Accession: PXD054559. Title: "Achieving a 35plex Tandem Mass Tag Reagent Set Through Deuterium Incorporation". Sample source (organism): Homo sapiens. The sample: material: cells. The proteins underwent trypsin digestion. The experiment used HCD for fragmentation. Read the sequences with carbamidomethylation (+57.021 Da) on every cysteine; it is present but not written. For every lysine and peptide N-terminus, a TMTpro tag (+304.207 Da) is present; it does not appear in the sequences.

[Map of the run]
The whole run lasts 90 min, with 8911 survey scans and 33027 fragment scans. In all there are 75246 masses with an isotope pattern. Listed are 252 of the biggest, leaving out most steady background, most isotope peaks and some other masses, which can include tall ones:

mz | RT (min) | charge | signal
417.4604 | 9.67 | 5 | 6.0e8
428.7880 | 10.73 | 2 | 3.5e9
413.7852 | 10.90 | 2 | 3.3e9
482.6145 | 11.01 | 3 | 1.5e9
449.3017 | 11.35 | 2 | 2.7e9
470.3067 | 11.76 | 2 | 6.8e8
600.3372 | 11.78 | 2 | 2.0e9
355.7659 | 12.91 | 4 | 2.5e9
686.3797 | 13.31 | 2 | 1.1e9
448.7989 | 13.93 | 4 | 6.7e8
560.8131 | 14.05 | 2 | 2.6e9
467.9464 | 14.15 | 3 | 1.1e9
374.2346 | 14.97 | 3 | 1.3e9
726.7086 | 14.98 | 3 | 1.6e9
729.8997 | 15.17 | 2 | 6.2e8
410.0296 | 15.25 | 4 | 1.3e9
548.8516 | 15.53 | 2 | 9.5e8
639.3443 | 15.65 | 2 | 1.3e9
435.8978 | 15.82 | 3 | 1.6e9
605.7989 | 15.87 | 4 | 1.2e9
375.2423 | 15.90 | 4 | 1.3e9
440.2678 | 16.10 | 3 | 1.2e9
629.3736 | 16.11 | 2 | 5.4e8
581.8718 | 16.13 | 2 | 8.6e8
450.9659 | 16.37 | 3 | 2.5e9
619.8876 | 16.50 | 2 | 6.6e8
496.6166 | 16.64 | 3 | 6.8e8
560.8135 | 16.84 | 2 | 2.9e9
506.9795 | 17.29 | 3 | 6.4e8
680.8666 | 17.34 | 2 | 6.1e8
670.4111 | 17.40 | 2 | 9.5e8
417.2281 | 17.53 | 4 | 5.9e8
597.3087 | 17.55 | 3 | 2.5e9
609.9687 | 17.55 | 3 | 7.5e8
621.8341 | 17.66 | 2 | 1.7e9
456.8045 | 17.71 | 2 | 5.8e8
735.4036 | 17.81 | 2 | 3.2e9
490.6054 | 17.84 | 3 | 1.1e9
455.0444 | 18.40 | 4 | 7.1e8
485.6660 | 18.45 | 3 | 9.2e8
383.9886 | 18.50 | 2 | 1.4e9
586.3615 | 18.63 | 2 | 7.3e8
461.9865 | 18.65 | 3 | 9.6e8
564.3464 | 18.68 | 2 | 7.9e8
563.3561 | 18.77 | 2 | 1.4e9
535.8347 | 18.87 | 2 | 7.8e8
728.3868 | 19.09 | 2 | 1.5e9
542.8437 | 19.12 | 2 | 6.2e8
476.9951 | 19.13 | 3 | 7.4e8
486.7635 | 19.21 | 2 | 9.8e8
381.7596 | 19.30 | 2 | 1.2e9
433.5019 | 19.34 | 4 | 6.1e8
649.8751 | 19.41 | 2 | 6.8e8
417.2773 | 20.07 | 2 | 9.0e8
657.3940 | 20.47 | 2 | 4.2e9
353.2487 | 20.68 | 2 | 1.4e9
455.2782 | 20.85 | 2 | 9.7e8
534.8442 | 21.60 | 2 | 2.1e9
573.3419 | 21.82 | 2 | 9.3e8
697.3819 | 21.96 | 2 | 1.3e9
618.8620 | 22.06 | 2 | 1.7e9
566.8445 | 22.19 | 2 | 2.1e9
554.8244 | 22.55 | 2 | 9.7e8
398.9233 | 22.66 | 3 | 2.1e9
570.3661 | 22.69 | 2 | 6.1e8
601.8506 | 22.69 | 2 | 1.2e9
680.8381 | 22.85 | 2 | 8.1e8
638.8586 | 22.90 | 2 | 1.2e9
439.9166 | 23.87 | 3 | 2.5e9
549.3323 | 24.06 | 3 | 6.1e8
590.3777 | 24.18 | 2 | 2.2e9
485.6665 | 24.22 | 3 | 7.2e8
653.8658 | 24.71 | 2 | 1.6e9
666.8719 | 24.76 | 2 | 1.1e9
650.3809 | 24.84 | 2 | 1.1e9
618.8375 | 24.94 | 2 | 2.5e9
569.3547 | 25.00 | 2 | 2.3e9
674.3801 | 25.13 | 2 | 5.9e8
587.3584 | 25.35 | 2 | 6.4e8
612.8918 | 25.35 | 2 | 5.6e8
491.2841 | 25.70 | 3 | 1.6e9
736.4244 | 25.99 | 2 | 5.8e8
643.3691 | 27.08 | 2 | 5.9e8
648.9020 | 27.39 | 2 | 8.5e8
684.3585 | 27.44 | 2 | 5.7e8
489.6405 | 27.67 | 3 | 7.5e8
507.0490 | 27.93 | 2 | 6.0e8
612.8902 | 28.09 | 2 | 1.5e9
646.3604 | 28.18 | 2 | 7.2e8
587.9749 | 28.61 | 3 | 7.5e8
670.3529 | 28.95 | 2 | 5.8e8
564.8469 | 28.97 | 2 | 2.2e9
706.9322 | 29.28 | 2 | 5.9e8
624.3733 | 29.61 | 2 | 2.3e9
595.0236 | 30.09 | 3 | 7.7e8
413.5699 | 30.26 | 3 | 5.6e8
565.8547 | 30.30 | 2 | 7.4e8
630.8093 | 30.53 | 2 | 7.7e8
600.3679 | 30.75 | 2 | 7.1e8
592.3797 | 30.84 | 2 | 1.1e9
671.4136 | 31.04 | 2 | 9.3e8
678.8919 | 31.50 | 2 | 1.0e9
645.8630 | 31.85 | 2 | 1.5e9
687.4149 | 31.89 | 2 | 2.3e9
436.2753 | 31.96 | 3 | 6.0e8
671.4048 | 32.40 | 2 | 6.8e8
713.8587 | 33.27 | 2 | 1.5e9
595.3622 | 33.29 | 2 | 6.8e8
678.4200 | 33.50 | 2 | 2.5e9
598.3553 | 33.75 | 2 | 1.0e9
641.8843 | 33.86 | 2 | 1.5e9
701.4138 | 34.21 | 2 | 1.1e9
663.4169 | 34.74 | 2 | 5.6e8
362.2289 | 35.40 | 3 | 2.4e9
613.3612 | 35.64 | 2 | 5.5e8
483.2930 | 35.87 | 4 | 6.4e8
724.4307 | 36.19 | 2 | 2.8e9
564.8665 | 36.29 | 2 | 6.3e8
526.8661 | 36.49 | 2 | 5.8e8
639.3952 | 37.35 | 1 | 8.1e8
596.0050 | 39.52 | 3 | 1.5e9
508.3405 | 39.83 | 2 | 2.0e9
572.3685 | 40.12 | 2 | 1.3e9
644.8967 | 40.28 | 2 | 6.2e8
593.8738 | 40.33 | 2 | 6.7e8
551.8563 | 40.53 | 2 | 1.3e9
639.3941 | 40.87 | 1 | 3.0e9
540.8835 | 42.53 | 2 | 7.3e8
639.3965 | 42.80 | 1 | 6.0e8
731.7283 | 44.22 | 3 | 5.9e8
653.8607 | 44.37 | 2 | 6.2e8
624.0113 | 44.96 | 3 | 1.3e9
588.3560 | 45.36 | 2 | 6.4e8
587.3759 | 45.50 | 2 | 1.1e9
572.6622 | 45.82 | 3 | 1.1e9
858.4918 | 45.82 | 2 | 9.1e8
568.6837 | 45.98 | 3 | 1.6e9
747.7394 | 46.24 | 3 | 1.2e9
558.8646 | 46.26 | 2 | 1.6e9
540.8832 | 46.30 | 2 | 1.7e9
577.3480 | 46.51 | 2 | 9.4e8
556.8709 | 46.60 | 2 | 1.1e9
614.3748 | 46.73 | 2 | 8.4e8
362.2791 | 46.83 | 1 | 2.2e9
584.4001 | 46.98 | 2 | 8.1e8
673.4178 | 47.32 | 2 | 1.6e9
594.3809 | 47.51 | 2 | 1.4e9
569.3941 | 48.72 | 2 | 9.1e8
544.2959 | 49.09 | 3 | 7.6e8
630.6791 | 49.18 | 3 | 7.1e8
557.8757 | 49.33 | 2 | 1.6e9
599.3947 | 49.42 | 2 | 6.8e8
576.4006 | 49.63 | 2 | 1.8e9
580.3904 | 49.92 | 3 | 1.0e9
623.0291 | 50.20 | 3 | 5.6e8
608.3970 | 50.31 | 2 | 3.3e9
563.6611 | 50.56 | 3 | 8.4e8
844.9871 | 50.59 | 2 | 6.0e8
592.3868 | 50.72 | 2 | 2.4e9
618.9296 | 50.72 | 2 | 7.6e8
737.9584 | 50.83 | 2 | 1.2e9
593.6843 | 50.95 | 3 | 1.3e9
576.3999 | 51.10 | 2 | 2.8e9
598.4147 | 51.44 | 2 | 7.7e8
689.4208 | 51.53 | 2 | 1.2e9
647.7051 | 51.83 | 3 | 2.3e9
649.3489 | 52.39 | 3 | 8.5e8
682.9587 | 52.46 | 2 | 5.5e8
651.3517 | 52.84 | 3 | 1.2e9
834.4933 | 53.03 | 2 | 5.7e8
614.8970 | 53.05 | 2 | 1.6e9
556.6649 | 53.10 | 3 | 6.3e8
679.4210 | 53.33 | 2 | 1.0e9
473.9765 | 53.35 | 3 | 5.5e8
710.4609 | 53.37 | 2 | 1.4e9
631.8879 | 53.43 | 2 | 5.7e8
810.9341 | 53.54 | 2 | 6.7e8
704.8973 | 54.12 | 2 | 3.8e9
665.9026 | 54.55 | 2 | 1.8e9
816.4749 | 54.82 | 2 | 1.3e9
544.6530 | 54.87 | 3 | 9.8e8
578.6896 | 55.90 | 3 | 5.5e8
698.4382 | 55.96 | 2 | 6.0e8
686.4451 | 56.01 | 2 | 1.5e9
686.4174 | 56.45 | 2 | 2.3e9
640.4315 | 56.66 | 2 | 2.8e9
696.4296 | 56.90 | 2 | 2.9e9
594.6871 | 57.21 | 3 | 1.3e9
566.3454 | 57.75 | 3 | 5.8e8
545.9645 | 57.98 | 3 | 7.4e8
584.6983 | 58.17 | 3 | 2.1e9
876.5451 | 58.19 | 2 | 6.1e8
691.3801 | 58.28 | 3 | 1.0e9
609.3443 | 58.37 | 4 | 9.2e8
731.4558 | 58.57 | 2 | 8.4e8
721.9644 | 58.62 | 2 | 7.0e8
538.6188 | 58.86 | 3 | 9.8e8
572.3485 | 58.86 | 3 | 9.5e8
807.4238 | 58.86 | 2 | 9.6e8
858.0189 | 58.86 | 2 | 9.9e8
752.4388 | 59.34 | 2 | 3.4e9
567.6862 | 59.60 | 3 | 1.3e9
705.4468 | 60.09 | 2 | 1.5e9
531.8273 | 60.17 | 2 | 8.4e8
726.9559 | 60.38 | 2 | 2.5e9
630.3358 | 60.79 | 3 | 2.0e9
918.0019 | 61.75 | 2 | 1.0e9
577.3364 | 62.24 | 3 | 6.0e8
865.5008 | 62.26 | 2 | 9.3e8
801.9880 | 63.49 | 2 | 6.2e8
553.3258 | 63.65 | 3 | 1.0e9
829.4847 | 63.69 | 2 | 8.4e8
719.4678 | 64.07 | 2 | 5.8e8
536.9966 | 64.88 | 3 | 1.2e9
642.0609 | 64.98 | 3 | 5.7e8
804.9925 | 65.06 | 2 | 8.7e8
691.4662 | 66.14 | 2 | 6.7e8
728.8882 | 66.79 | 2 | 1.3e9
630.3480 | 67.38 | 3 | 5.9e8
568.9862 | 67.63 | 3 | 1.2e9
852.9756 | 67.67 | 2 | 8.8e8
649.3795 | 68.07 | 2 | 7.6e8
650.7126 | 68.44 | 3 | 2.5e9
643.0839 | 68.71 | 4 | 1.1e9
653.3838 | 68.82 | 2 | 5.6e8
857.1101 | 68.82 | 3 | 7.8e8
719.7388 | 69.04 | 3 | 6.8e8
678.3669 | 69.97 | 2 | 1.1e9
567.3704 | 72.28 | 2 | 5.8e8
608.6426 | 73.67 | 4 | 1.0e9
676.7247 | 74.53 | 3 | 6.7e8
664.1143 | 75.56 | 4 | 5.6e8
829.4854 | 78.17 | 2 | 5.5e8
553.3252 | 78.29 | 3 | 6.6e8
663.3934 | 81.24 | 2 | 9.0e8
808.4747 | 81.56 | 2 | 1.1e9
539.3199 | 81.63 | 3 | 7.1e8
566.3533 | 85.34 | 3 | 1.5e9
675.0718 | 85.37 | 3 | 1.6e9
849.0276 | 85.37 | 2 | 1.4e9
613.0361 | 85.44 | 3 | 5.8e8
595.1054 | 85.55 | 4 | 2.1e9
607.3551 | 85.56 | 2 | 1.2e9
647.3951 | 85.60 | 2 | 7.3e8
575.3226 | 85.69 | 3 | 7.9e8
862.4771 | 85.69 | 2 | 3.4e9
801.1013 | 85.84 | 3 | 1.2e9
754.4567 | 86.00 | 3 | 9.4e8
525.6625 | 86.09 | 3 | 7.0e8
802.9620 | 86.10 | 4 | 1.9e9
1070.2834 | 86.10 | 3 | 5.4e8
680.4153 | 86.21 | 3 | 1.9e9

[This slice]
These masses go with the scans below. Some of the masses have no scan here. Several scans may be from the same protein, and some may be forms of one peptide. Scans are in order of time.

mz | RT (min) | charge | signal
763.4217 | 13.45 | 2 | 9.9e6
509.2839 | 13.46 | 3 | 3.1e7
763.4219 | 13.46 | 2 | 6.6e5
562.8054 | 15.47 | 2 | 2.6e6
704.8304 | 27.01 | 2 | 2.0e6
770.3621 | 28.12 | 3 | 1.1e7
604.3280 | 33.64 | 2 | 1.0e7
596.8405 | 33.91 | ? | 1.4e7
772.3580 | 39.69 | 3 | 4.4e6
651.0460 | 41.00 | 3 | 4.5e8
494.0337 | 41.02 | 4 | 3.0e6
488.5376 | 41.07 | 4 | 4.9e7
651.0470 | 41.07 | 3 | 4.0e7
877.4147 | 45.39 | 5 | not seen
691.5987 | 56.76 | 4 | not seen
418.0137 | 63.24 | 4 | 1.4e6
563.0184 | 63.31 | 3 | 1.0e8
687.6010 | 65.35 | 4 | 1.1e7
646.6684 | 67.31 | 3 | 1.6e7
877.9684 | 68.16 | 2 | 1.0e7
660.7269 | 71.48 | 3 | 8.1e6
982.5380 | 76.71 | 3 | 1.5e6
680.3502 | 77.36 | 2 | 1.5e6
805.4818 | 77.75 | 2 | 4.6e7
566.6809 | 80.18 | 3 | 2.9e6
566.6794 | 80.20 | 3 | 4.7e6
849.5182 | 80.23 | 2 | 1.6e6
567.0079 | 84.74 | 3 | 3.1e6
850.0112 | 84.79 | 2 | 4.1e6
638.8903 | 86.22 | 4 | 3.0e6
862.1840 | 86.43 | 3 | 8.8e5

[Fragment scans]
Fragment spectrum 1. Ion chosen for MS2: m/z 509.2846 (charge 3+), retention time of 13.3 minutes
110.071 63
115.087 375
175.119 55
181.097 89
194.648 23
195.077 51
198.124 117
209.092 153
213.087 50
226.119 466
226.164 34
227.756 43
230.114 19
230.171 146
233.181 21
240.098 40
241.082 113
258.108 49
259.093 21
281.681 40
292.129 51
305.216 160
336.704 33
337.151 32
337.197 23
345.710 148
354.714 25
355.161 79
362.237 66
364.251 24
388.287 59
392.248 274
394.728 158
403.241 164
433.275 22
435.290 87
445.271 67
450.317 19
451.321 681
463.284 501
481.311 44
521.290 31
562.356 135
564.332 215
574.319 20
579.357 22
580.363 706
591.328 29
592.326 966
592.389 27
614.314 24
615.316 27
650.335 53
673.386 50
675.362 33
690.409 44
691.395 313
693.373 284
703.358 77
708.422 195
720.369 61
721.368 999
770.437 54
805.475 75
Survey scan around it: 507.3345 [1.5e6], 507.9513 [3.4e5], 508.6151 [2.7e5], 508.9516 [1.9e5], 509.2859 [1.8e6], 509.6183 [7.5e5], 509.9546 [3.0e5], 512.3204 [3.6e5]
Possible identities:
- SAEEPQEK: 99%
From: Nuclear autoantigenic sperm protein (NASP, P49321)
Ions assigned: 451.321 = y1, 226.164 = y1^2, 580.363 = y2, 708.422 = y3, 354.714 = y3^2, 805.475 = y4, 403.241 = y4^2, 392.248 = b1, 463.284 = b2, 592.326 = b3, 721.368 = b4, 562.356 = y2-H2O, 281.681 = y2-H2O^2, 690.409 = y3-H2O, 691.395 = y3-NH3, 345.710 = y3-H2O^2, 394.728 = y4-NH3^2, 445.271 = b2-H2O, 574.319 = b3-H2O, 703.358 = b4-H2O, 364.251 = a1, 435.290 = a2, 564.332 = a3, 693.373 = a4, 198.124 = int PQ-CO, 226.119 = int PQ, 230.114 = int QE-CO, 240.098 = int QE-H2O, 241.082 = int EE-H2O, 258.108 = int QE, 259.093 = int EE, 337.151 = int EPQ-H2O, 355.161 = int EPQ, 305.216 = intact tag

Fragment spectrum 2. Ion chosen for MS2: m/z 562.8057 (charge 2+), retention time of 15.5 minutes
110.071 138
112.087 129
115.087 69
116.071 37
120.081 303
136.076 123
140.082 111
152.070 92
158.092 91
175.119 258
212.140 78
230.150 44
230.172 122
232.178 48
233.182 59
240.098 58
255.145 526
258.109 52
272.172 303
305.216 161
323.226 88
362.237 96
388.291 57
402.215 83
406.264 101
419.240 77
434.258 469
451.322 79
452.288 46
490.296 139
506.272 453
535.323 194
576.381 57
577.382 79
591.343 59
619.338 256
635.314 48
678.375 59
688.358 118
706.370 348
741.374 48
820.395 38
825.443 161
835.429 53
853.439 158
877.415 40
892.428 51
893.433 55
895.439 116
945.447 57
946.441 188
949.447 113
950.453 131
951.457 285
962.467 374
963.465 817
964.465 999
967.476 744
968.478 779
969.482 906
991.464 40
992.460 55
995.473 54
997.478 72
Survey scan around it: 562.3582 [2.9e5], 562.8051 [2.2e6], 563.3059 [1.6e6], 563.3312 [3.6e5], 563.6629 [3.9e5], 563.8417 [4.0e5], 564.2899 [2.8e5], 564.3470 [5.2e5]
Possible identities:
- GQESFPR: 99%
From: Telomerase-binding protein EST1A (SMG6, Q86US8)
Ions assigned: 175.119 = y1, 272.172 = y2, 419.240 = y3, 506.272 = y4, 635.314 = y5, 362.237 = b1, 490.296 = b2, 619.338 = b3, 706.370 = b4, 853.439 = b5, 158.092 = y1-NH3, 255.145 = y2-NH3, 402.215 = y3-NH3, 688.358 = b4-H2O, 835.429 = b5-H2O, 591.343 = a3, 678.375 = a4, 825.443 = a5, 112.087 = imm(R-NH3), 120.081 = imm(F), 305.216 = intact tag

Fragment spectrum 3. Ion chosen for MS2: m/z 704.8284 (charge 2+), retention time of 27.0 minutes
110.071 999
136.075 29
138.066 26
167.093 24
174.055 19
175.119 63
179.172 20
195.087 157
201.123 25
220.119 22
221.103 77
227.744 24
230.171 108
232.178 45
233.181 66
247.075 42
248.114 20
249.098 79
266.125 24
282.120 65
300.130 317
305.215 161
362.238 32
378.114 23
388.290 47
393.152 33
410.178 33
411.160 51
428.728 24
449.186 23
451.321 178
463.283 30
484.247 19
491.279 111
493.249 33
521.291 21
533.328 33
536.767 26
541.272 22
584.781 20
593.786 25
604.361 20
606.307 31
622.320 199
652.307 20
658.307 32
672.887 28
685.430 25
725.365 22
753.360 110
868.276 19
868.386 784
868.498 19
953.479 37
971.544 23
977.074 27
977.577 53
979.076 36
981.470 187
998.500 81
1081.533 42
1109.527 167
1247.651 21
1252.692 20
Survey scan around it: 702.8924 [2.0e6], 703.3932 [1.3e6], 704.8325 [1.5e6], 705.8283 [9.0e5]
Possible identities:
- GEMMDLQHGS: 99%
From: L-lactate dehydrogenase A chain (LDHA, P00338) (or a close relative)
Ions assigned: 300.130 = y3, 541.272 = y5, 362.238 = b1, 491.279 = b2, 622.320 = b3, 753.360 = b4, 868.386 = b5, 981.470 = b6, 1109.527 = b7, 652.307 = b9^2, 282.120 = y3-H2O, 410.178 = y4-H2O, 411.160 = y4-NH3, 463.283 = a2, 725.365 = a4, 953.479 = a6, 1081.533 = a7, 167.093 = int HG-CO, 195.087 = int HG, 247.075 = int MD, 266.125 = int QH, 378.114 = int MMD, 110.071 = imm(H), 305.215 = intact tag

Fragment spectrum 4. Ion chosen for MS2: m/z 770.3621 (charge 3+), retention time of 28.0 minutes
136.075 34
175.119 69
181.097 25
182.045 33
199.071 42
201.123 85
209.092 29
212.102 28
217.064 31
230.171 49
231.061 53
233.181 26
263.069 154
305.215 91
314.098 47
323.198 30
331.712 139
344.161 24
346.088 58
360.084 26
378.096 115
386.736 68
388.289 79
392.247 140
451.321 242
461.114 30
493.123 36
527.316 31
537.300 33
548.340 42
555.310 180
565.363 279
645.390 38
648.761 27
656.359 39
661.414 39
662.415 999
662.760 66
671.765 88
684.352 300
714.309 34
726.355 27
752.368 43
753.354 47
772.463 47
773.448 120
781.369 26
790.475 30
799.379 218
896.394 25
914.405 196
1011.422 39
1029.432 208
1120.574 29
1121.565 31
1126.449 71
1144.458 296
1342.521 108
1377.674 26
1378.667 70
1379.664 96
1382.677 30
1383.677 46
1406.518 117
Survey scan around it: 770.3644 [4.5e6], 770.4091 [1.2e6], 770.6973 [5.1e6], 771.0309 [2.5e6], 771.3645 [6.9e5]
Possible identities:
- SYEDDDDM(ox)DLQPNK: 99%
From: Mini-chromosome maintenance complex-binding protein (MCMBP, Q9BTE3)
Ions assigned: 451.321 = y1, 565.363 = y2, 662.415 = y3, 331.712 = y3^2, 790.475 = y4, 392.247 = b1, 555.310 = b2, 684.352 = b3, 799.379 = b4, 914.405 = b5, 1029.432 = b6, 1144.458 = b7, 1406.518 = b9, 548.340 = y2-NH3, 645.390 = y3-NH3, 323.198 = y3-NH3^2, 772.463 = y4-H2O, 773.448 = y4-NH3, 1377.674 = y9-H2O, 537.300 = b2-H2O, 781.369 = b4-H2O, 896.394 = b5-H2O, 1011.422 = b6-H2O, 1126.449 = b7-H2O, 1342.521 = b9-CH4SO, 527.316 = a2, 656.359 = a3, 212.102 = int PN, 231.061 = int DD, 263.069 = int DM(ox), 346.088 = int DDD, 378.096 = int DDM(ox), 461.114 = int DDDD, 493.123 = int DDDM(ox), 136.075 = imm(Y), 305.215 = intact tag

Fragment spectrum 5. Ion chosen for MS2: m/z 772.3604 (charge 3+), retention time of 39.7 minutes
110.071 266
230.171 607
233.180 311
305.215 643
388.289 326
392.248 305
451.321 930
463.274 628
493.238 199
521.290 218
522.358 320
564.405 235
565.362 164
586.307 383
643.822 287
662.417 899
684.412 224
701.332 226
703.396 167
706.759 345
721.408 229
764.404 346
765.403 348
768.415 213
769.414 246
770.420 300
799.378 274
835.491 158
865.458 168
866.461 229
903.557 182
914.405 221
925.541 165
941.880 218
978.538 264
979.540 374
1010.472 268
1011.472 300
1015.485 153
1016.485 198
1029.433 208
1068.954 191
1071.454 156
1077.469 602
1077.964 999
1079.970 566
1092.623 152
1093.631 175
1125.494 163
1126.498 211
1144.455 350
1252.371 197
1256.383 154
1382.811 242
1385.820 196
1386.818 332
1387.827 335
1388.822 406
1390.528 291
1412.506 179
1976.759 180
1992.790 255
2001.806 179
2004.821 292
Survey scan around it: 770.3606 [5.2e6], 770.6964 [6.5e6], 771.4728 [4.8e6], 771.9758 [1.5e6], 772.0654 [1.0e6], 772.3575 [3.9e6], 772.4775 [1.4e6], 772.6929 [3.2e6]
Relative to scan 4, this peptide measures about 5.99 Da heavier. Shared peaks include that scan's b1, b4, b5, b6, b7, y1, y2 and y3. Shifted by that mass: scan 4's b9 to 1412.506.
Possible identities:
- SYEDDDDMDLQPNK with a sodium ion in place of a proton (+21.982 Da); the site is not settled: 90%
From: Mini-chromosome maintenance complex-binding protein (MCMBP, Q9BTE3)
Ions assigned: 451.321 = y1, 565.362 = y2, 662.417 = y3, 903.557 = y5, 586.307 = y7^2, 643.822 = y8^2, 701.332 = y9^2, 392.248 = b1, 799.378 = b4, 914.405 = b5, 1029.433 = b6, 1144.455 = b7, 1412.506 = b9, 305.215 = intact tag

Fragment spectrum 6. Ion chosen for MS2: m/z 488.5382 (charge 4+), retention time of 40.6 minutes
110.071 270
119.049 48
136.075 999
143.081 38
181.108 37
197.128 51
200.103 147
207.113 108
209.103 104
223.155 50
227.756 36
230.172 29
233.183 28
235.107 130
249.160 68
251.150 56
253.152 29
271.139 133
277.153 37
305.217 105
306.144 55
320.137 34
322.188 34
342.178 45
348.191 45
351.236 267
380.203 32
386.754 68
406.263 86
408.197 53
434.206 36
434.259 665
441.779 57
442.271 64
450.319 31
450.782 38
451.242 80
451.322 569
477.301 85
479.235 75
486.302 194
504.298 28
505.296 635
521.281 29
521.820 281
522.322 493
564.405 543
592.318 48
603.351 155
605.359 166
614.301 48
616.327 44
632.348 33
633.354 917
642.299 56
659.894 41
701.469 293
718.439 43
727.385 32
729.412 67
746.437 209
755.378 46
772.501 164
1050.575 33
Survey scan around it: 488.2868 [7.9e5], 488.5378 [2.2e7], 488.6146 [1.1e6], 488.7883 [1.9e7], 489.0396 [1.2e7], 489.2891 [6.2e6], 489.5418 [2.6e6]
Possible identities:
- EAQLYAAQAHLK: 99%
From: Nuclear autoantigenic sperm protein (NASP, P49321)
Ions assigned: 451.322 = y1, 564.405 = y2, 701.469 = y3, 351.236 = y3^2, 772.501 = y4, 386.754 = y4^2, 450.782 = y5^2, 486.302 = y6^2, 521.820 = y7^2, 603.351 = y8^2, 659.894 = y9^2, 434.259 = b1, 505.296 = b2, 633.354 = b3, 746.437 = b4, 442.271 = y5-NH3^2, 616.327 = b3-NH3, 729.412 = b4-NH3, 406.263 = a1, 477.301 = a2, 605.359 = a3, 718.439 = a4, 143.081 = int AA, 181.108 = int AH-CO, 200.103 = int AQ, 207.113 = int YA-CO, 209.103 = int AH, 223.155 = int HL-CO, 235.107 = int YA, 249.160 = int LY-CO, 251.150 = int HL, 271.139 = int AAQ, 277.153 = int LY, 306.144 = int YAA, 322.188 = int AHL, 342.178 = int AAQA, 348.191 = int LYA, 408.197 = int AQAH, 434.206 = int YAAQ, 110.071 = imm(H), 136.075 = imm(Y), 305.217 = intact tag

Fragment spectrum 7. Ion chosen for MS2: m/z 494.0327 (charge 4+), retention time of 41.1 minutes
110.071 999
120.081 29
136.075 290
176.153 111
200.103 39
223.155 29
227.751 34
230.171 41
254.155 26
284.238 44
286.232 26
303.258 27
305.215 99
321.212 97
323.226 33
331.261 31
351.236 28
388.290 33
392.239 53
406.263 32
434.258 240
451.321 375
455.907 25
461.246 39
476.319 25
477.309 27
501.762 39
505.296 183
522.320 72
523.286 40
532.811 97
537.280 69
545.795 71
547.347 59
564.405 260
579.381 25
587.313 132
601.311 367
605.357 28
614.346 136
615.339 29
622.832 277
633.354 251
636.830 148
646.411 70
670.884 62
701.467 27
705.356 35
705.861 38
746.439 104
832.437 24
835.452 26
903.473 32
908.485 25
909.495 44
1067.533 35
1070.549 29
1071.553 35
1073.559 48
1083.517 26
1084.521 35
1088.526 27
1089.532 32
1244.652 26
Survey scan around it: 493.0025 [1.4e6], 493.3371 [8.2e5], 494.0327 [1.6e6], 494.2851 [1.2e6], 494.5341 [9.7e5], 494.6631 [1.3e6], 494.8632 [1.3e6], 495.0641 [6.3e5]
Possible identities: no peptide assigned

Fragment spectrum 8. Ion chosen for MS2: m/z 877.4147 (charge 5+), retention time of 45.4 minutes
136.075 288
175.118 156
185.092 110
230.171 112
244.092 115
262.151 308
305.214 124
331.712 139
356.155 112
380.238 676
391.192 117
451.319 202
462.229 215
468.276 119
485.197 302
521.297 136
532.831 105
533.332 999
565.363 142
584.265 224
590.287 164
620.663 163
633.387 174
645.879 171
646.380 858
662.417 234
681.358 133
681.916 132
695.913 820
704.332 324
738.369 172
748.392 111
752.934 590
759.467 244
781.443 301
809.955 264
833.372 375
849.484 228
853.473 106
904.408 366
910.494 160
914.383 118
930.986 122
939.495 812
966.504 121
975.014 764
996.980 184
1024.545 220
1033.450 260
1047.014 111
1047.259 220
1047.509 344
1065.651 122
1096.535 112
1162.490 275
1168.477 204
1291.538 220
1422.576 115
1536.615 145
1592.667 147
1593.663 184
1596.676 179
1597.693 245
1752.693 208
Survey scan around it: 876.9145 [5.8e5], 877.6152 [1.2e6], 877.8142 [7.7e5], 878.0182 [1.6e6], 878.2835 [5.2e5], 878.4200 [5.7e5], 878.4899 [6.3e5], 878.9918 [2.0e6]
Possible identities:
- AKQEPEVNGGSGDAVPSGNEVSENMEEEAENQAESR: 99%
From: Nuclear autoantigenic sperm protein (NASP, P49321)
Ions assigned: 175.118 = y1, 262.151 = y2, 391.192 = y3, 462.229 = y4, 590.287 = y5, 704.332 = y6, 833.372 = y7, 904.408 = y8, 1033.450 = y9, 1162.490 = y10, 1291.538 = y11, 1422.576 = y12, 1536.615 = y13, 1752.693 = y15, 1168.477 = y21^2, 1065.651 = b4, 533.332 = b4^2, 646.380 = b6^2, 695.913 = b7^2, 752.934 = b8^2, 781.443 = b9^2, 809.955 = b10^2, 853.473 = b11^2, 939.495 = b13^2, 975.014 = b14^2, 1024.545 = b15^2, 930.986 = b13-NH3^2, 966.504 = b14-NH3^2, 185.092 = int PS, 244.092 = int NE, 356.155 = int PSGN, 485.197 = int PSGNE, 584.265 = int PSGNEV, 305.214 = intact tag

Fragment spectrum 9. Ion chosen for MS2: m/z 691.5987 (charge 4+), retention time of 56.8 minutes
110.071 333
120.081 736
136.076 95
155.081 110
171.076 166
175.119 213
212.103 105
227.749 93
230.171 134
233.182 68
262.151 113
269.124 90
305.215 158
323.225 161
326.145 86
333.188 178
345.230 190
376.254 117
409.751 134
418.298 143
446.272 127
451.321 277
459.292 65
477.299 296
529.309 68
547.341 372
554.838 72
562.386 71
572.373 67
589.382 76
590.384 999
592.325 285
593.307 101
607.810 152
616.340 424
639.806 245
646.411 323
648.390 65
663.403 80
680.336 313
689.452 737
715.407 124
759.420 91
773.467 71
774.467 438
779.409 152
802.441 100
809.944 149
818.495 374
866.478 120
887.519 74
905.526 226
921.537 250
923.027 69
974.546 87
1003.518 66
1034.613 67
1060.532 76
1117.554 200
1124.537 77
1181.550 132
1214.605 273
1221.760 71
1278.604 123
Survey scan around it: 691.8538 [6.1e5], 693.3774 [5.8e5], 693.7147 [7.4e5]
Possible identities:
- ATLVESSTSGFTPGGGGSSVSM(ox)IASR: 99%
From: Nuclear autoantigenic sperm protein (NASP, P49321)
Ions assigned: 175.119 = y1, 262.151 = y2, 333.188 = y3, 446.272 = y4, 593.307 = y5, 680.336 = y6, 779.409 = y7, 1124.537 = y12, 1181.550 = y13, 1278.604 = y14, 639.806 = y14^2, 376.254 = b1, 477.299 = b2, 590.384 = b3, 689.452 = b4, 818.495 = b5, 905.526 = b6, 529.309 = y5-CH4SO, 616.340 = y6-CH4SO, 715.407 = y7-CH4SO, 802.441 = y8-CH4SO, 1003.518 = y11-CH4SO, 1060.532 = y12-CH4SO, 1117.554 = y13-CH4SO, 1214.605 = y14-CH4SO, 607.810 = y14-CH4SO^2, 459.292 = b2-H2O, 572.373 = b3-H2O, 887.519 = b6-H2O, 974.546 = b7-H2O, 562.386 = a3, 155.081 = int PG, 212.103 = int PGG, 269.124 = int PGGG, 326.145 = int PGGGG, 120.081 = imm(F), 305.215 = intact tag

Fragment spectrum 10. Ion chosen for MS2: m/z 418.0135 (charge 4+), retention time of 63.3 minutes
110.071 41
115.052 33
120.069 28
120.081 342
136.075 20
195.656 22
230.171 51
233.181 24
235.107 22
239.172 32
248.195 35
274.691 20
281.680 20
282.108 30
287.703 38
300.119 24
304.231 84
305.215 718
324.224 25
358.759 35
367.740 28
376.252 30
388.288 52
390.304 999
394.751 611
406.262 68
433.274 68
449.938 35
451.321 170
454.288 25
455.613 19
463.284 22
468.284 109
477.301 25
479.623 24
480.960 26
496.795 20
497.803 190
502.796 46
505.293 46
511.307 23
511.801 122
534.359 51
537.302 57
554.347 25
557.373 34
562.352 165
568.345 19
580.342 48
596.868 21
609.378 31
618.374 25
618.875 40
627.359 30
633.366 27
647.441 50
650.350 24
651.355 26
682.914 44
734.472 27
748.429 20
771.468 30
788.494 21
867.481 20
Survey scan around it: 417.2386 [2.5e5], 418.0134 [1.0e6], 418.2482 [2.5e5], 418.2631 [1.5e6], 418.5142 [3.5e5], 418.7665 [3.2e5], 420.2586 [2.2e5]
Possible identities:
- IRVDFSIT(-h2o)K: 90%
From: Transformer-2 protein homolog beta (TRA2B, P62995)
Ions assigned: 451.321 = y1, 534.359 = y2, 647.441 = y3, 324.224 = y3^2, 734.472 = y4, 367.740 = y4^2, 287.703 = b2^2, 788.494 = b4, 394.751 = b4^2, 468.284 = b5^2, 511.801 = b6^2, 568.345 = b7^2, 557.373 = b2-NH3, 771.468 = b4-NH3, 502.796 = b6-H2O^2, 390.304 = a1, 235.107 = int FS, 120.081 = imm(F), 305.215 = intact tag

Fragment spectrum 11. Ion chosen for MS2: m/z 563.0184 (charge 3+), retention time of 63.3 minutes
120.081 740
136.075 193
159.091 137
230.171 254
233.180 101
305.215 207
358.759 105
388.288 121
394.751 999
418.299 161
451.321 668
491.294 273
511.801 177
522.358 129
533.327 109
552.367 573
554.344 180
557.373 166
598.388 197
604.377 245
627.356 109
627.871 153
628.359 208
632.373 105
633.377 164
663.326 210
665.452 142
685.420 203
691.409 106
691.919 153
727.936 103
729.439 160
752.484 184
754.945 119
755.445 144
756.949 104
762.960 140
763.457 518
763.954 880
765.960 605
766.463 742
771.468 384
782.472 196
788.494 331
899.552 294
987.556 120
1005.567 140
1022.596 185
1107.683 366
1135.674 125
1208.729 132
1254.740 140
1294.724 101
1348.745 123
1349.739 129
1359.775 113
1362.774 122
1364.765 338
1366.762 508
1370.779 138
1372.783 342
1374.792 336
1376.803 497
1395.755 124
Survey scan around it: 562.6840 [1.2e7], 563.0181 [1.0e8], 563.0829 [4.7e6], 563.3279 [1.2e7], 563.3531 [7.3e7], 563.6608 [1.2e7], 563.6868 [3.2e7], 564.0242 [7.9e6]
Compared with scan 10, the neutral mass is about 18.01 Da heavier. Shared peaks include scan 10's b4, b4^2, b6^2 and y1. Moved by the same mass: scan 10's y2 to 552.367, y3 to 665.452, y4 to 752.484.
Possible identities:
- IRVDFSITK: 99%
From: Transformer-2 protein homolog beta (TRA2B, P62995)
Ions assigned: 451.321 = y1, 552.367 = y2, 665.452 = y3, 752.484 = y4, 899.552 = y5, 418.299 = b1, 788.494 = b4, 394.751 = b4^2, 1022.596 = b6, 511.801 = b6^2, 1135.674 = b7, 557.373 = b2-NH3, 771.468 = b4-NH3, 1005.567 = b6-NH3, 1107.683 = a7, 120.081 = imm(F), 305.215 = intact tag

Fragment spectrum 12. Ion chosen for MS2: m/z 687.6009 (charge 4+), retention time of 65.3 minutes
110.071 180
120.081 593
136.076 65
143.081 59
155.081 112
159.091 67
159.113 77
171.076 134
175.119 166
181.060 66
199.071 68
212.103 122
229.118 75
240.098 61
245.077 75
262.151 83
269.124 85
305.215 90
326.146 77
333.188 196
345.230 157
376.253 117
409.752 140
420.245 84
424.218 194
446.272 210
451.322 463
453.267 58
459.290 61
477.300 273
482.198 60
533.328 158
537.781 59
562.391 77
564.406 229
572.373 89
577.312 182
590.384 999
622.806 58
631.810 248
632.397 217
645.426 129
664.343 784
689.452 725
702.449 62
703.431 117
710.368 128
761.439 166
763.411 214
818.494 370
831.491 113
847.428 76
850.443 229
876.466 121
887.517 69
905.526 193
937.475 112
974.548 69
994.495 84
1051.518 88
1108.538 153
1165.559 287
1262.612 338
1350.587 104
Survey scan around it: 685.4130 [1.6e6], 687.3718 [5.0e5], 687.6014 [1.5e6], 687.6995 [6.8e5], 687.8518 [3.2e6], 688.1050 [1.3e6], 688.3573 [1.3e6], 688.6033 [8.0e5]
Against scan 9, the neutral mass is about 15.99 Da lighter. The peaks in common include scan 9's b3, b4, b5, b6, y1, y2, y3 and y4. Moved by the same mass: that scan's y5 to 577.312, y6 to 664.343, y7 to 763.411, y12 to 1108.538, y13 to 1165.559.
Possible identities:
- ATLVESSTSGFTPGGGGSSVSMIASR: 99%
From: Nuclear autoantigenic sperm protein (NASP, P49321)
Ions assigned: 175.119 = y1, 262.151 = y2, 333.188 = y3, 446.272 = y4, 577.312 = y5, 664.343 = y6, 763.411 = y7, 850.443 = y8, 937.475 = y9, 994.495 = y10, 1051.518 = y11, 1108.538 = y12, 1165.559 = y13, 1262.612 = y14, 631.810 = y14^2, 376.253 = b1, 477.300 = b2, 590.384 = b3, 689.452 = b4, 818.494 = b5, 905.526 = b6, 622.806 = y14-H2O^2, 459.290 = b2-H2O, 572.373 = b3-H2O, 887.517 = b6-H2O, 974.548 = b7-H2O, 562.391 = a3, 155.081 = int PG, 212.103 = int PGG, 229.118 = int VE, 269.124 = int PGGG, 326.146 = int PGGGG, 120.081 = imm(F), 305.215 = intact tag

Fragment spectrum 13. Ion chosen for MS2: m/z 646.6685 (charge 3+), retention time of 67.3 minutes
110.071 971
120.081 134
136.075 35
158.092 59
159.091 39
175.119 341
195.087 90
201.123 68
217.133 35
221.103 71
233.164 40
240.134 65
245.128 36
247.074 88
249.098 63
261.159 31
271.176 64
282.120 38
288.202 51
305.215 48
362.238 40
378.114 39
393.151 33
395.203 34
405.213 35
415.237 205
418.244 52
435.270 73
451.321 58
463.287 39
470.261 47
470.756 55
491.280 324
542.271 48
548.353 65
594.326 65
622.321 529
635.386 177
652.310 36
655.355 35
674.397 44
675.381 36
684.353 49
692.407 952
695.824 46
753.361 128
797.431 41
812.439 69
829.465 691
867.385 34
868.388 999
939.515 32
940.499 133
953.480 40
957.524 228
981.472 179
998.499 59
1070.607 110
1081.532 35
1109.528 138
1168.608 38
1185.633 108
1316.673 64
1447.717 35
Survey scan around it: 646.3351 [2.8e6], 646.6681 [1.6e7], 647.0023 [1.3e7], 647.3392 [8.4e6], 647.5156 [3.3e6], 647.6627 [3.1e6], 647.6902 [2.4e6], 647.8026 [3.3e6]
Relative to scan 3, this peptide measures about 529.34 Da heavier. The peaks in common include scan 3's b1, b2, b3, b4, b5, b6, b7 and b9^2. Shifted by that mass: that scan's y3 to 829.465 (y7 here), y5 to 1070.607 (y9 here).
Possible identities:
- GEMMDLQHGSLFLR: 99%
From: L-lactate dehydrogenase A chain (LDHA, P00338)
Ions assigned: 175.119 = y1, 288.202 = y2, 435.270 = y3, 548.353 = y4, 635.386 = y5, 692.407 = y6, 829.465 = y7, 415.237 = y7^2, 957.524 = y8, 1070.607 = y9, 1185.633 = y10, 1316.673 = y11, 1447.717 = y12, 362.238 = b1, 491.280 = b2, 622.321 = b3, 753.361 = b4, 868.388 = b5, 981.472 = b6, 1109.528 = b7, 652.310 = b9^2, 695.824 = b10^2, 158.092 = y1-NH3, 271.176 = y2-NH3, 418.244 = y3-NH3, 674.397 = y6-H2O, 675.381 = y6-NH3, 812.439 = y7-NH3, 939.515 = y8-H2O, 940.499 = y8-NH3, 470.261 = y8-H2O^2, 470.756 = y8-NH3^2, 1168.608 = y10-NH3, 463.287 = a2, 594.326 = a3, 953.480 = a6, 1081.532 = a7, 195.087 = int HG, 201.123 = int SL, 233.164 = int LF-CO, 247.074 = int MD, 261.159 = int LF, 282.120 = int HGS, 378.114 = int MMD, 395.203 = int HGSL, 405.213 = int GSLF, 110.071 = imm(H), 120.081 = imm(F), 305.215 = intact tag

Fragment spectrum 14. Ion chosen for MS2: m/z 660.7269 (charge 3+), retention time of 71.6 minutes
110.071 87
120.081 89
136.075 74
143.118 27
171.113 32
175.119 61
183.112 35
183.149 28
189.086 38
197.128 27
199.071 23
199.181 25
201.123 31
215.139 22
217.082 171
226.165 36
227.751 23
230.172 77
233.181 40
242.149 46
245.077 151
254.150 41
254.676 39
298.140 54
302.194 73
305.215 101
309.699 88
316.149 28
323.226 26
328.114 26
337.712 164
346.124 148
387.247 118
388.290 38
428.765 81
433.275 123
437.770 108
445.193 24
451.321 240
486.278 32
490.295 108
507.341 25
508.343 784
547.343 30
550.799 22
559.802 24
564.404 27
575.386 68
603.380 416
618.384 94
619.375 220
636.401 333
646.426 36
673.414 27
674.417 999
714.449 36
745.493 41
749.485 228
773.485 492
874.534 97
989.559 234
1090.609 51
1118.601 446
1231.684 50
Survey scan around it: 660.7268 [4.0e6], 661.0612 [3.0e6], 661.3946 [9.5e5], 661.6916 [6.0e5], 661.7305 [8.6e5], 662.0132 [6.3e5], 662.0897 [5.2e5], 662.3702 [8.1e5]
Possible identities:
- QGLAVTDEILQGK: 99%
From: Poly(A) polymerase gamma (PAPOLG, Q9BWT3)
Ions assigned: 451.321 = y1, 226.165 = y1^2, 508.343 = y2, 254.676 = y2^2, 636.401 = y3, 749.485 = y4, 433.275 = b1, 490.295 = b2, 603.380 = b3, 674.417 = b4, 773.485 = b5, 874.534 = b6, 989.559 = b7, 1118.601 = b8, 1231.684 = b9, 619.375 = y3-NH3, 575.386 = a3, 646.426 = a4, 745.493 = a5, 1090.609 = a8, 143.118 = int GL-CO, 171.113 = int GL, 183.112 = int VT-H2O, 189.086 = int TD-CO, 199.071 = int TD-H2O, 201.123 = int VT, 217.082 = int TD, 242.149 = int LQ, 245.077 = int DE, 298.140 = int VTD-H2O, 316.149 = int VTD, 328.114 = int TDE-H2O, 346.124 = int TDE, 445.193 = int VTDE, 305.215 = intact tag

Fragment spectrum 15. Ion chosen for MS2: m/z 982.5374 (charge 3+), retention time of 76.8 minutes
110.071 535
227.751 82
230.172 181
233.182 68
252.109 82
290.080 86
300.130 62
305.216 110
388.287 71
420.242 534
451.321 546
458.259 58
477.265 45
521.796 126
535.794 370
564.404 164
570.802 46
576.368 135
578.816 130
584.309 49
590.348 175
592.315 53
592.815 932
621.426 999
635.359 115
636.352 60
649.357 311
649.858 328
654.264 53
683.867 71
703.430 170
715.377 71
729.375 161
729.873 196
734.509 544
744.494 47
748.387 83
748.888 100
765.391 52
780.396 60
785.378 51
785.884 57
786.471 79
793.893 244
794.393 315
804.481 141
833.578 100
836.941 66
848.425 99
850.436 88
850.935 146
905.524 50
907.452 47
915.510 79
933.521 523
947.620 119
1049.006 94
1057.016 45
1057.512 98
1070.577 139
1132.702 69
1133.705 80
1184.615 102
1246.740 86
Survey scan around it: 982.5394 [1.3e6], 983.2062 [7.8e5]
Possible identities:
- N(deam)GLLTEHNICEINGQNVIGLK: 99%
From: Syntenin-1 (SDCBP, O00560)
Ions assigned: 451.321 = y1, 564.404 = y2, 621.426 = y3, 734.509 = y4, 833.578 = y5, 947.620 = y6, 1132.702 = y8, 1246.740 = y9, 420.242 = b1, 477.265 = b2, 590.348 = b3, 703.430 = b4, 804.481 = b5, 933.521 = b6, 1070.577 = b7, 535.794 = b7^2, 1184.615 = b8, 592.815 = b8^2, 649.357 = b9^2, 729.375 = b10^2, 793.893 = b11^2, 850.436 = b12^2, 907.452 = b13^2, 1057.016 = b16^2, 786.471 = b5-H2O, 915.510 = b6-H2O, 785.378 = b11-NH3^2, 905.524 = a6, 252.109 = int HN, 290.080 = int CE, 300.130 = int NGQ, 110.071 = imm(H), 305.216 = intact tag, 649.858 = b9^2 isotope, 729.873 = b10^2 isotope, 785.884 = b11-NH3^2 isotope, 794.393 = b11^2 isotope, 850.935 = b12^2 isotope, 1057.512 = b16^2 isotope, 1133.705 = y8 isotope

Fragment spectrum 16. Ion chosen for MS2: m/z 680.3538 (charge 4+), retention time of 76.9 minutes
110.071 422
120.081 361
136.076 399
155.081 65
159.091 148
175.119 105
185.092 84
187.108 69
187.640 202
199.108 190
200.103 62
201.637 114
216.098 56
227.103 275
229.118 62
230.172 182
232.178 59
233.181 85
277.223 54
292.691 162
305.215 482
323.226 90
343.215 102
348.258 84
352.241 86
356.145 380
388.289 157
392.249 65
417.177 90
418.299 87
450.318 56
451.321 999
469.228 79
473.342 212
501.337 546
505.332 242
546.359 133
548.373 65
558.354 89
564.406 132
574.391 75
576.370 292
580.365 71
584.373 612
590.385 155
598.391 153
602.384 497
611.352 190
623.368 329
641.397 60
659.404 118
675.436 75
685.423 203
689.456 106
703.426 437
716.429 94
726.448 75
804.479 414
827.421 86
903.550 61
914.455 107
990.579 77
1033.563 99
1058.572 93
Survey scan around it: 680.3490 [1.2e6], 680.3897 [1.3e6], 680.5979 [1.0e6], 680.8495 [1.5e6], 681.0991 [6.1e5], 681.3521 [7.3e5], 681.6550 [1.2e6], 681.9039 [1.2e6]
Possible identities: not identified

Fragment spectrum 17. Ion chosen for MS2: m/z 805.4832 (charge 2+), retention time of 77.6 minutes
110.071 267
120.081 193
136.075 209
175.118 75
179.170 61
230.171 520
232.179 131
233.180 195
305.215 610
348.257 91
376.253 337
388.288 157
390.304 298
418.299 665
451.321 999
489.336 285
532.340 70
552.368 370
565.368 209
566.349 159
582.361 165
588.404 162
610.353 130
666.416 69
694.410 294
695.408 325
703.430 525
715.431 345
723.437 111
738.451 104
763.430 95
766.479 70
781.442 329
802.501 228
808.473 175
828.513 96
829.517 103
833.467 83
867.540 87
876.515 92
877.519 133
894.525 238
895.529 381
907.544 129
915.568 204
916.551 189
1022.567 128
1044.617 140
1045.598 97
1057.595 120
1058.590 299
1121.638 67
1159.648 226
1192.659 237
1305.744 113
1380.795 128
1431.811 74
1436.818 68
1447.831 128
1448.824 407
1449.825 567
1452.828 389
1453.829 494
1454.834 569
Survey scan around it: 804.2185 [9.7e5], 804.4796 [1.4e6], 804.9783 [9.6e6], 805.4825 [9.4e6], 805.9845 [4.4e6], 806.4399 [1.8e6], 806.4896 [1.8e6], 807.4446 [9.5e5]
Possible identities:
- ALVDVIEDK: 65%
- ALVDVLEDK: 30%
Leucine and isoleucine cannot be told apart here.
From: L-lactate dehydrogenase A chain (LDHA, P00338) (or a close relative)
Ions assigned for the first candidate: 451.321 = y1, 566.349 = y2, 808.473 = y4, 907.544 = y5, 1022.567 = y6, 1121.638 = y7, 376.253 = b1, 489.336 = b2, 588.404 = b3, 703.430 = b4, 802.501 = b5, 1044.617 = b7, 1159.648 = b8, 348.257 = a1, 305.215 = intact tag

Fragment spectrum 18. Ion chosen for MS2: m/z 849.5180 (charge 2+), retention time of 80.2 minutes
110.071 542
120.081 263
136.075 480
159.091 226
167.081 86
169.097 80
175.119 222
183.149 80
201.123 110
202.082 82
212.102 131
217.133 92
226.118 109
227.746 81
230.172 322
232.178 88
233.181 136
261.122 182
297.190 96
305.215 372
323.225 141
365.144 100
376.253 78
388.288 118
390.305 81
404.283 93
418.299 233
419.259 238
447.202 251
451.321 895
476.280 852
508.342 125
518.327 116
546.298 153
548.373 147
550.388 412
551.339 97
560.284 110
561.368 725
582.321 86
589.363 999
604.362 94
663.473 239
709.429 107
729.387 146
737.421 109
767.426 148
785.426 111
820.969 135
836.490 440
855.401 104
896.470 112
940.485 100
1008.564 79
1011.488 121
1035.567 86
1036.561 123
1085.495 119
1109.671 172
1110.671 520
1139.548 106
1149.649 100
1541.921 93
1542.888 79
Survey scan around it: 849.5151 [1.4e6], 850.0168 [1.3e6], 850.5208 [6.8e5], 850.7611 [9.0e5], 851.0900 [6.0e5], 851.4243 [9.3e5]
Possible identities:
- NGIPYWIVK: 98%
From: Pro-cathepsin H (CTSH, P09668)
Ions assigned: 451.321 = y1, 550.388 = y2, 663.473 = y3, 1109.671 = y6, 419.259 = b1, 476.280 = b2, 589.363 = b3, 1035.567 = b6, 561.368 = a3, 261.122 = int PY, 447.202 = int PYW, 560.284 = int IPYW, 136.075 = imm(Y), 159.091 = imm(W), 305.215 = intact tag

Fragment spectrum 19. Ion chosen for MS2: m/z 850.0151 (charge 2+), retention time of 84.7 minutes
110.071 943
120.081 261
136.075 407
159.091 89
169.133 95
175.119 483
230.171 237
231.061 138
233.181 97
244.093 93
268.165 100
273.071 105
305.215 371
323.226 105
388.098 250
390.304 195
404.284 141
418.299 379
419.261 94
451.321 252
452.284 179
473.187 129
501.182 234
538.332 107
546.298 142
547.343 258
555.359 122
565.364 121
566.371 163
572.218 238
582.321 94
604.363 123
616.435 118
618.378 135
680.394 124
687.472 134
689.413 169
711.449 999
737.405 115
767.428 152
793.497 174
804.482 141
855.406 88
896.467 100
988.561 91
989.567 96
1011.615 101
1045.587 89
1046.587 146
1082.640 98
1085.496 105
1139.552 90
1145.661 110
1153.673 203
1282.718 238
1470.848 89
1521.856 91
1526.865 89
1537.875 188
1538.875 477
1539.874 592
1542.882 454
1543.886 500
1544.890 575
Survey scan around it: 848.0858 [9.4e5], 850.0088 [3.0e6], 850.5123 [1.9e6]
Possible identities:
- LEAALADGVPVALR: 90%
From: AP-5 complex subunit beta-1 (AP5B1, Q2VPB7)
Ions assigned: 175.119 = y1, 555.359 = y5, 711.449 = y7, 418.299 = b1, 547.343 = b2, 618.378 = b3, 689.413 = b4, 988.561 = b7, 1045.587 = b8, 538.332 = y5-NH3, 390.304 = a1, 244.093 = int ADG, 268.165 = int PVA, 305.215 = intact tag, 989.567 = b7 isotope

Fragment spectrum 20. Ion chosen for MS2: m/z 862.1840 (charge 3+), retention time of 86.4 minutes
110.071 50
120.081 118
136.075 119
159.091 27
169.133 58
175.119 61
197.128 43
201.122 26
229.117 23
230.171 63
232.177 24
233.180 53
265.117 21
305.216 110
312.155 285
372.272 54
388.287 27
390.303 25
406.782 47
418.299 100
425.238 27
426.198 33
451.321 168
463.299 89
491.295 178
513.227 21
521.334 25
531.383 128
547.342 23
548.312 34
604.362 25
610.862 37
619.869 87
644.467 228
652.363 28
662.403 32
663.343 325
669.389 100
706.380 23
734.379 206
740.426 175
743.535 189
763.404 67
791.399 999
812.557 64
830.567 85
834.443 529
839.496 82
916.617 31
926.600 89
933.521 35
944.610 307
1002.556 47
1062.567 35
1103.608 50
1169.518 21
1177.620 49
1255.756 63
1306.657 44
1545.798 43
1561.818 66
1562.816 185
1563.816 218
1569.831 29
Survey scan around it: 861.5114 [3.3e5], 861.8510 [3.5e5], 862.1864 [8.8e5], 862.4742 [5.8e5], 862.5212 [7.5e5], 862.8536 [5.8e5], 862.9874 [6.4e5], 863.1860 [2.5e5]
Possible identities:
- LLIVSNPVDILTYVAW(diox)K: 80%
- LIIVSNPVDILTYVAW(diox)K: 10%
Leucine and isoleucine cannot be told apart here.
From: L-lactate dehydrogenase A chain (LDHA, P00338) (or a close relative)
Ions assigned for the first candidate: 451.321 = y1, 669.389 = y2, 740.426 = y3, 839.496 = y4, 1002.556 = y5, 1103.608 = y6, 418.299 = b1, 531.383 = b2, 644.467 = b3, 743.535 = b4, 830.567 = b5, 944.610 = b6, 1255.756 = b9, 652.363 = y2-NH3, 812.557 = b5-H2O, 926.600 = b6-H2O, 390.303 = a1, 916.617 = a6, 312.155 = int PVD, 425.238 = int PVDI, 426.198 = int NPVD, 136.075 = imm(Y), 159.091 = imm(W), 305.216 = intact tag

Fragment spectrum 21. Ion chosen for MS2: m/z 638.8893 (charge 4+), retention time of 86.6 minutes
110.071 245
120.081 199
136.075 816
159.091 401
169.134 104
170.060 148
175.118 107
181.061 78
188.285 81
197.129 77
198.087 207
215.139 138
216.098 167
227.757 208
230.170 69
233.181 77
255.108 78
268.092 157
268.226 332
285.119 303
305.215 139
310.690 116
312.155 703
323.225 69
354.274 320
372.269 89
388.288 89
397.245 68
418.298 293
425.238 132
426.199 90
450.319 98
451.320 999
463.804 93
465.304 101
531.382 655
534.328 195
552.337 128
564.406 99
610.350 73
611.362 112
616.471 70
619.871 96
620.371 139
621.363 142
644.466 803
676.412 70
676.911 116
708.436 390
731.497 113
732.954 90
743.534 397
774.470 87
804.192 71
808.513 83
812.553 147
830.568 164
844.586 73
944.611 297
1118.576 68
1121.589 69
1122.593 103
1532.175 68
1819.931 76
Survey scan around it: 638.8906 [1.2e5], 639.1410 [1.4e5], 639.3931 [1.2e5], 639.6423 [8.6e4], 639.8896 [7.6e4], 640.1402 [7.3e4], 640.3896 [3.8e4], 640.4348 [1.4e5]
Possible identities:
- LLIVSNPVDILTYVAWK: 80%
- LIIVSNPVDILTYVAWK: 15%
Leucine and isoleucine cannot be told apart here.
From: L-lactate dehydrogenase A chain (LDHA, P00338) (or a close relative)
Ions assigned for the first candidate: 451.320 = y1, 708.436 = y3, 418.298 = b1, 531.382 = b2, 644.466 = b3, 743.534 = b4, 830.568 = b5, 944.611 = b6, 620.371 = y2-NH3, 310.690 = y2-NH3^2, 812.553 = b5-H2O, 616.471 = a3, 169.134 = int PV-CO, 197.129 = int PV, 215.139 = int LT, 312.155 = int PVD, 425.238 = int PVDI, 426.199 = int NPVD, 136.075 = imm(Y), 159.091 = imm(W), 305.215 = intact tag

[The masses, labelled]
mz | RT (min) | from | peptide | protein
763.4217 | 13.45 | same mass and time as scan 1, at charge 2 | SAEEPQEK | NASP
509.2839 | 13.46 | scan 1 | SAEEPQEK | NASP
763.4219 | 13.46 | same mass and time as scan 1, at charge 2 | SAEEPQEK | NASP
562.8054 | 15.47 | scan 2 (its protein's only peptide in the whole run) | GQESFPR | SMG6 (rests on one peptide)
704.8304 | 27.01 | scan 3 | GEMMDLQHGS | LDHA (or a close relative)
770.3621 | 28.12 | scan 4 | SYEDDDDM(ox)DLQPNK | MCMBP
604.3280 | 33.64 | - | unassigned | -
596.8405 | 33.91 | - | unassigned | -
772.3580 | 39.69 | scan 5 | SYEDDDDMDLQPNK plus a sodium ion in place of a proton (+21.982 Da), site not determined | MCMBP
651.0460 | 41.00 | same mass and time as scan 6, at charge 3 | EAQLYAAQAHLK | NASP
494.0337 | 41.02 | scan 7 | unassigned | -
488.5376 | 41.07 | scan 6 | EAQLYAAQAHLK | NASP
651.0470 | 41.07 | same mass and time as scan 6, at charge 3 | EAQLYAAQAHLK | NASP
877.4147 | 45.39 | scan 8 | AKQEPEVNGGSGDAVPSGNEVSENMEEEAENQAESR | NASP
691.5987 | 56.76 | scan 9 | ATLVESSTSGFTPGGGGSSVSM(ox)IASR | NASP
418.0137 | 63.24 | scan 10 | IRVDFSIT(-h2o)K | TRA2B
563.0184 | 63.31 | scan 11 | IRVDFSITK | TRA2B
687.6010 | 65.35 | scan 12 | ATLVESSTSGFTPGGGGSSVSMIASR | NASP
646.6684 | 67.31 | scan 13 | GEMMDLQHGSLFLR | LDHA
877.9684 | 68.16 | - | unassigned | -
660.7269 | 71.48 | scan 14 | QGLAVTDEILQGK | PAPOLG
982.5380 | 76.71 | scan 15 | N(deam)GLLTEHNICEINGQNVIGLK | SDCBP
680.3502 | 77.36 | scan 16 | unassigned | -
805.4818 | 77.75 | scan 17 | ALVDVIEDK (I or L uncertain) | LDHA (or a close relative)
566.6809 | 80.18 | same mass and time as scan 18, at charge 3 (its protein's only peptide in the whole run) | NGIPYWIVK | CTSH (rests on one peptide)
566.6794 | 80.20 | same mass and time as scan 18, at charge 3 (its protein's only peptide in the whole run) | NGIPYWIVK | CTSH (rests on one peptide)
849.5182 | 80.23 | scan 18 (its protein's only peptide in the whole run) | NGIPYWIVK | CTSH (rests on one peptide)
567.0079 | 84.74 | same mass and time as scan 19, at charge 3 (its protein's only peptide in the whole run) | LEAALADGVPVALR | AP5B1 (rests on one peptide)
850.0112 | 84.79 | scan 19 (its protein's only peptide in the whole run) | LEAALADGVPVALR | AP5B1 (rests on one peptide)
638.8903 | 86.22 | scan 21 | LLIVSNPVDILTYVAWK (I or L uncertain) | LDHA (or a close relative)
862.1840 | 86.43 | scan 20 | LLIVSNPVDILTYVAW(diox)K (I or L uncertain) | LDHA (or a close relative)

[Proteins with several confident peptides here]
- Scans 1, 6, 8, 9 and 12: 4 peptides of Nuclear autoantigenic sperm protein (NASP, P49321). These scans cover residues 191-198, 536-547, 672-697 and 735-770 of its 788 residues.
- Scans 3, 13, 17, 20 and 21: 4 peptides of L-lactate dehydrogenase A chain (LDHA, P00338). These scans cover residues 49-57, 60-73 and 133-149 of its 332 residues. 3 of the peptides could also come from a close relative.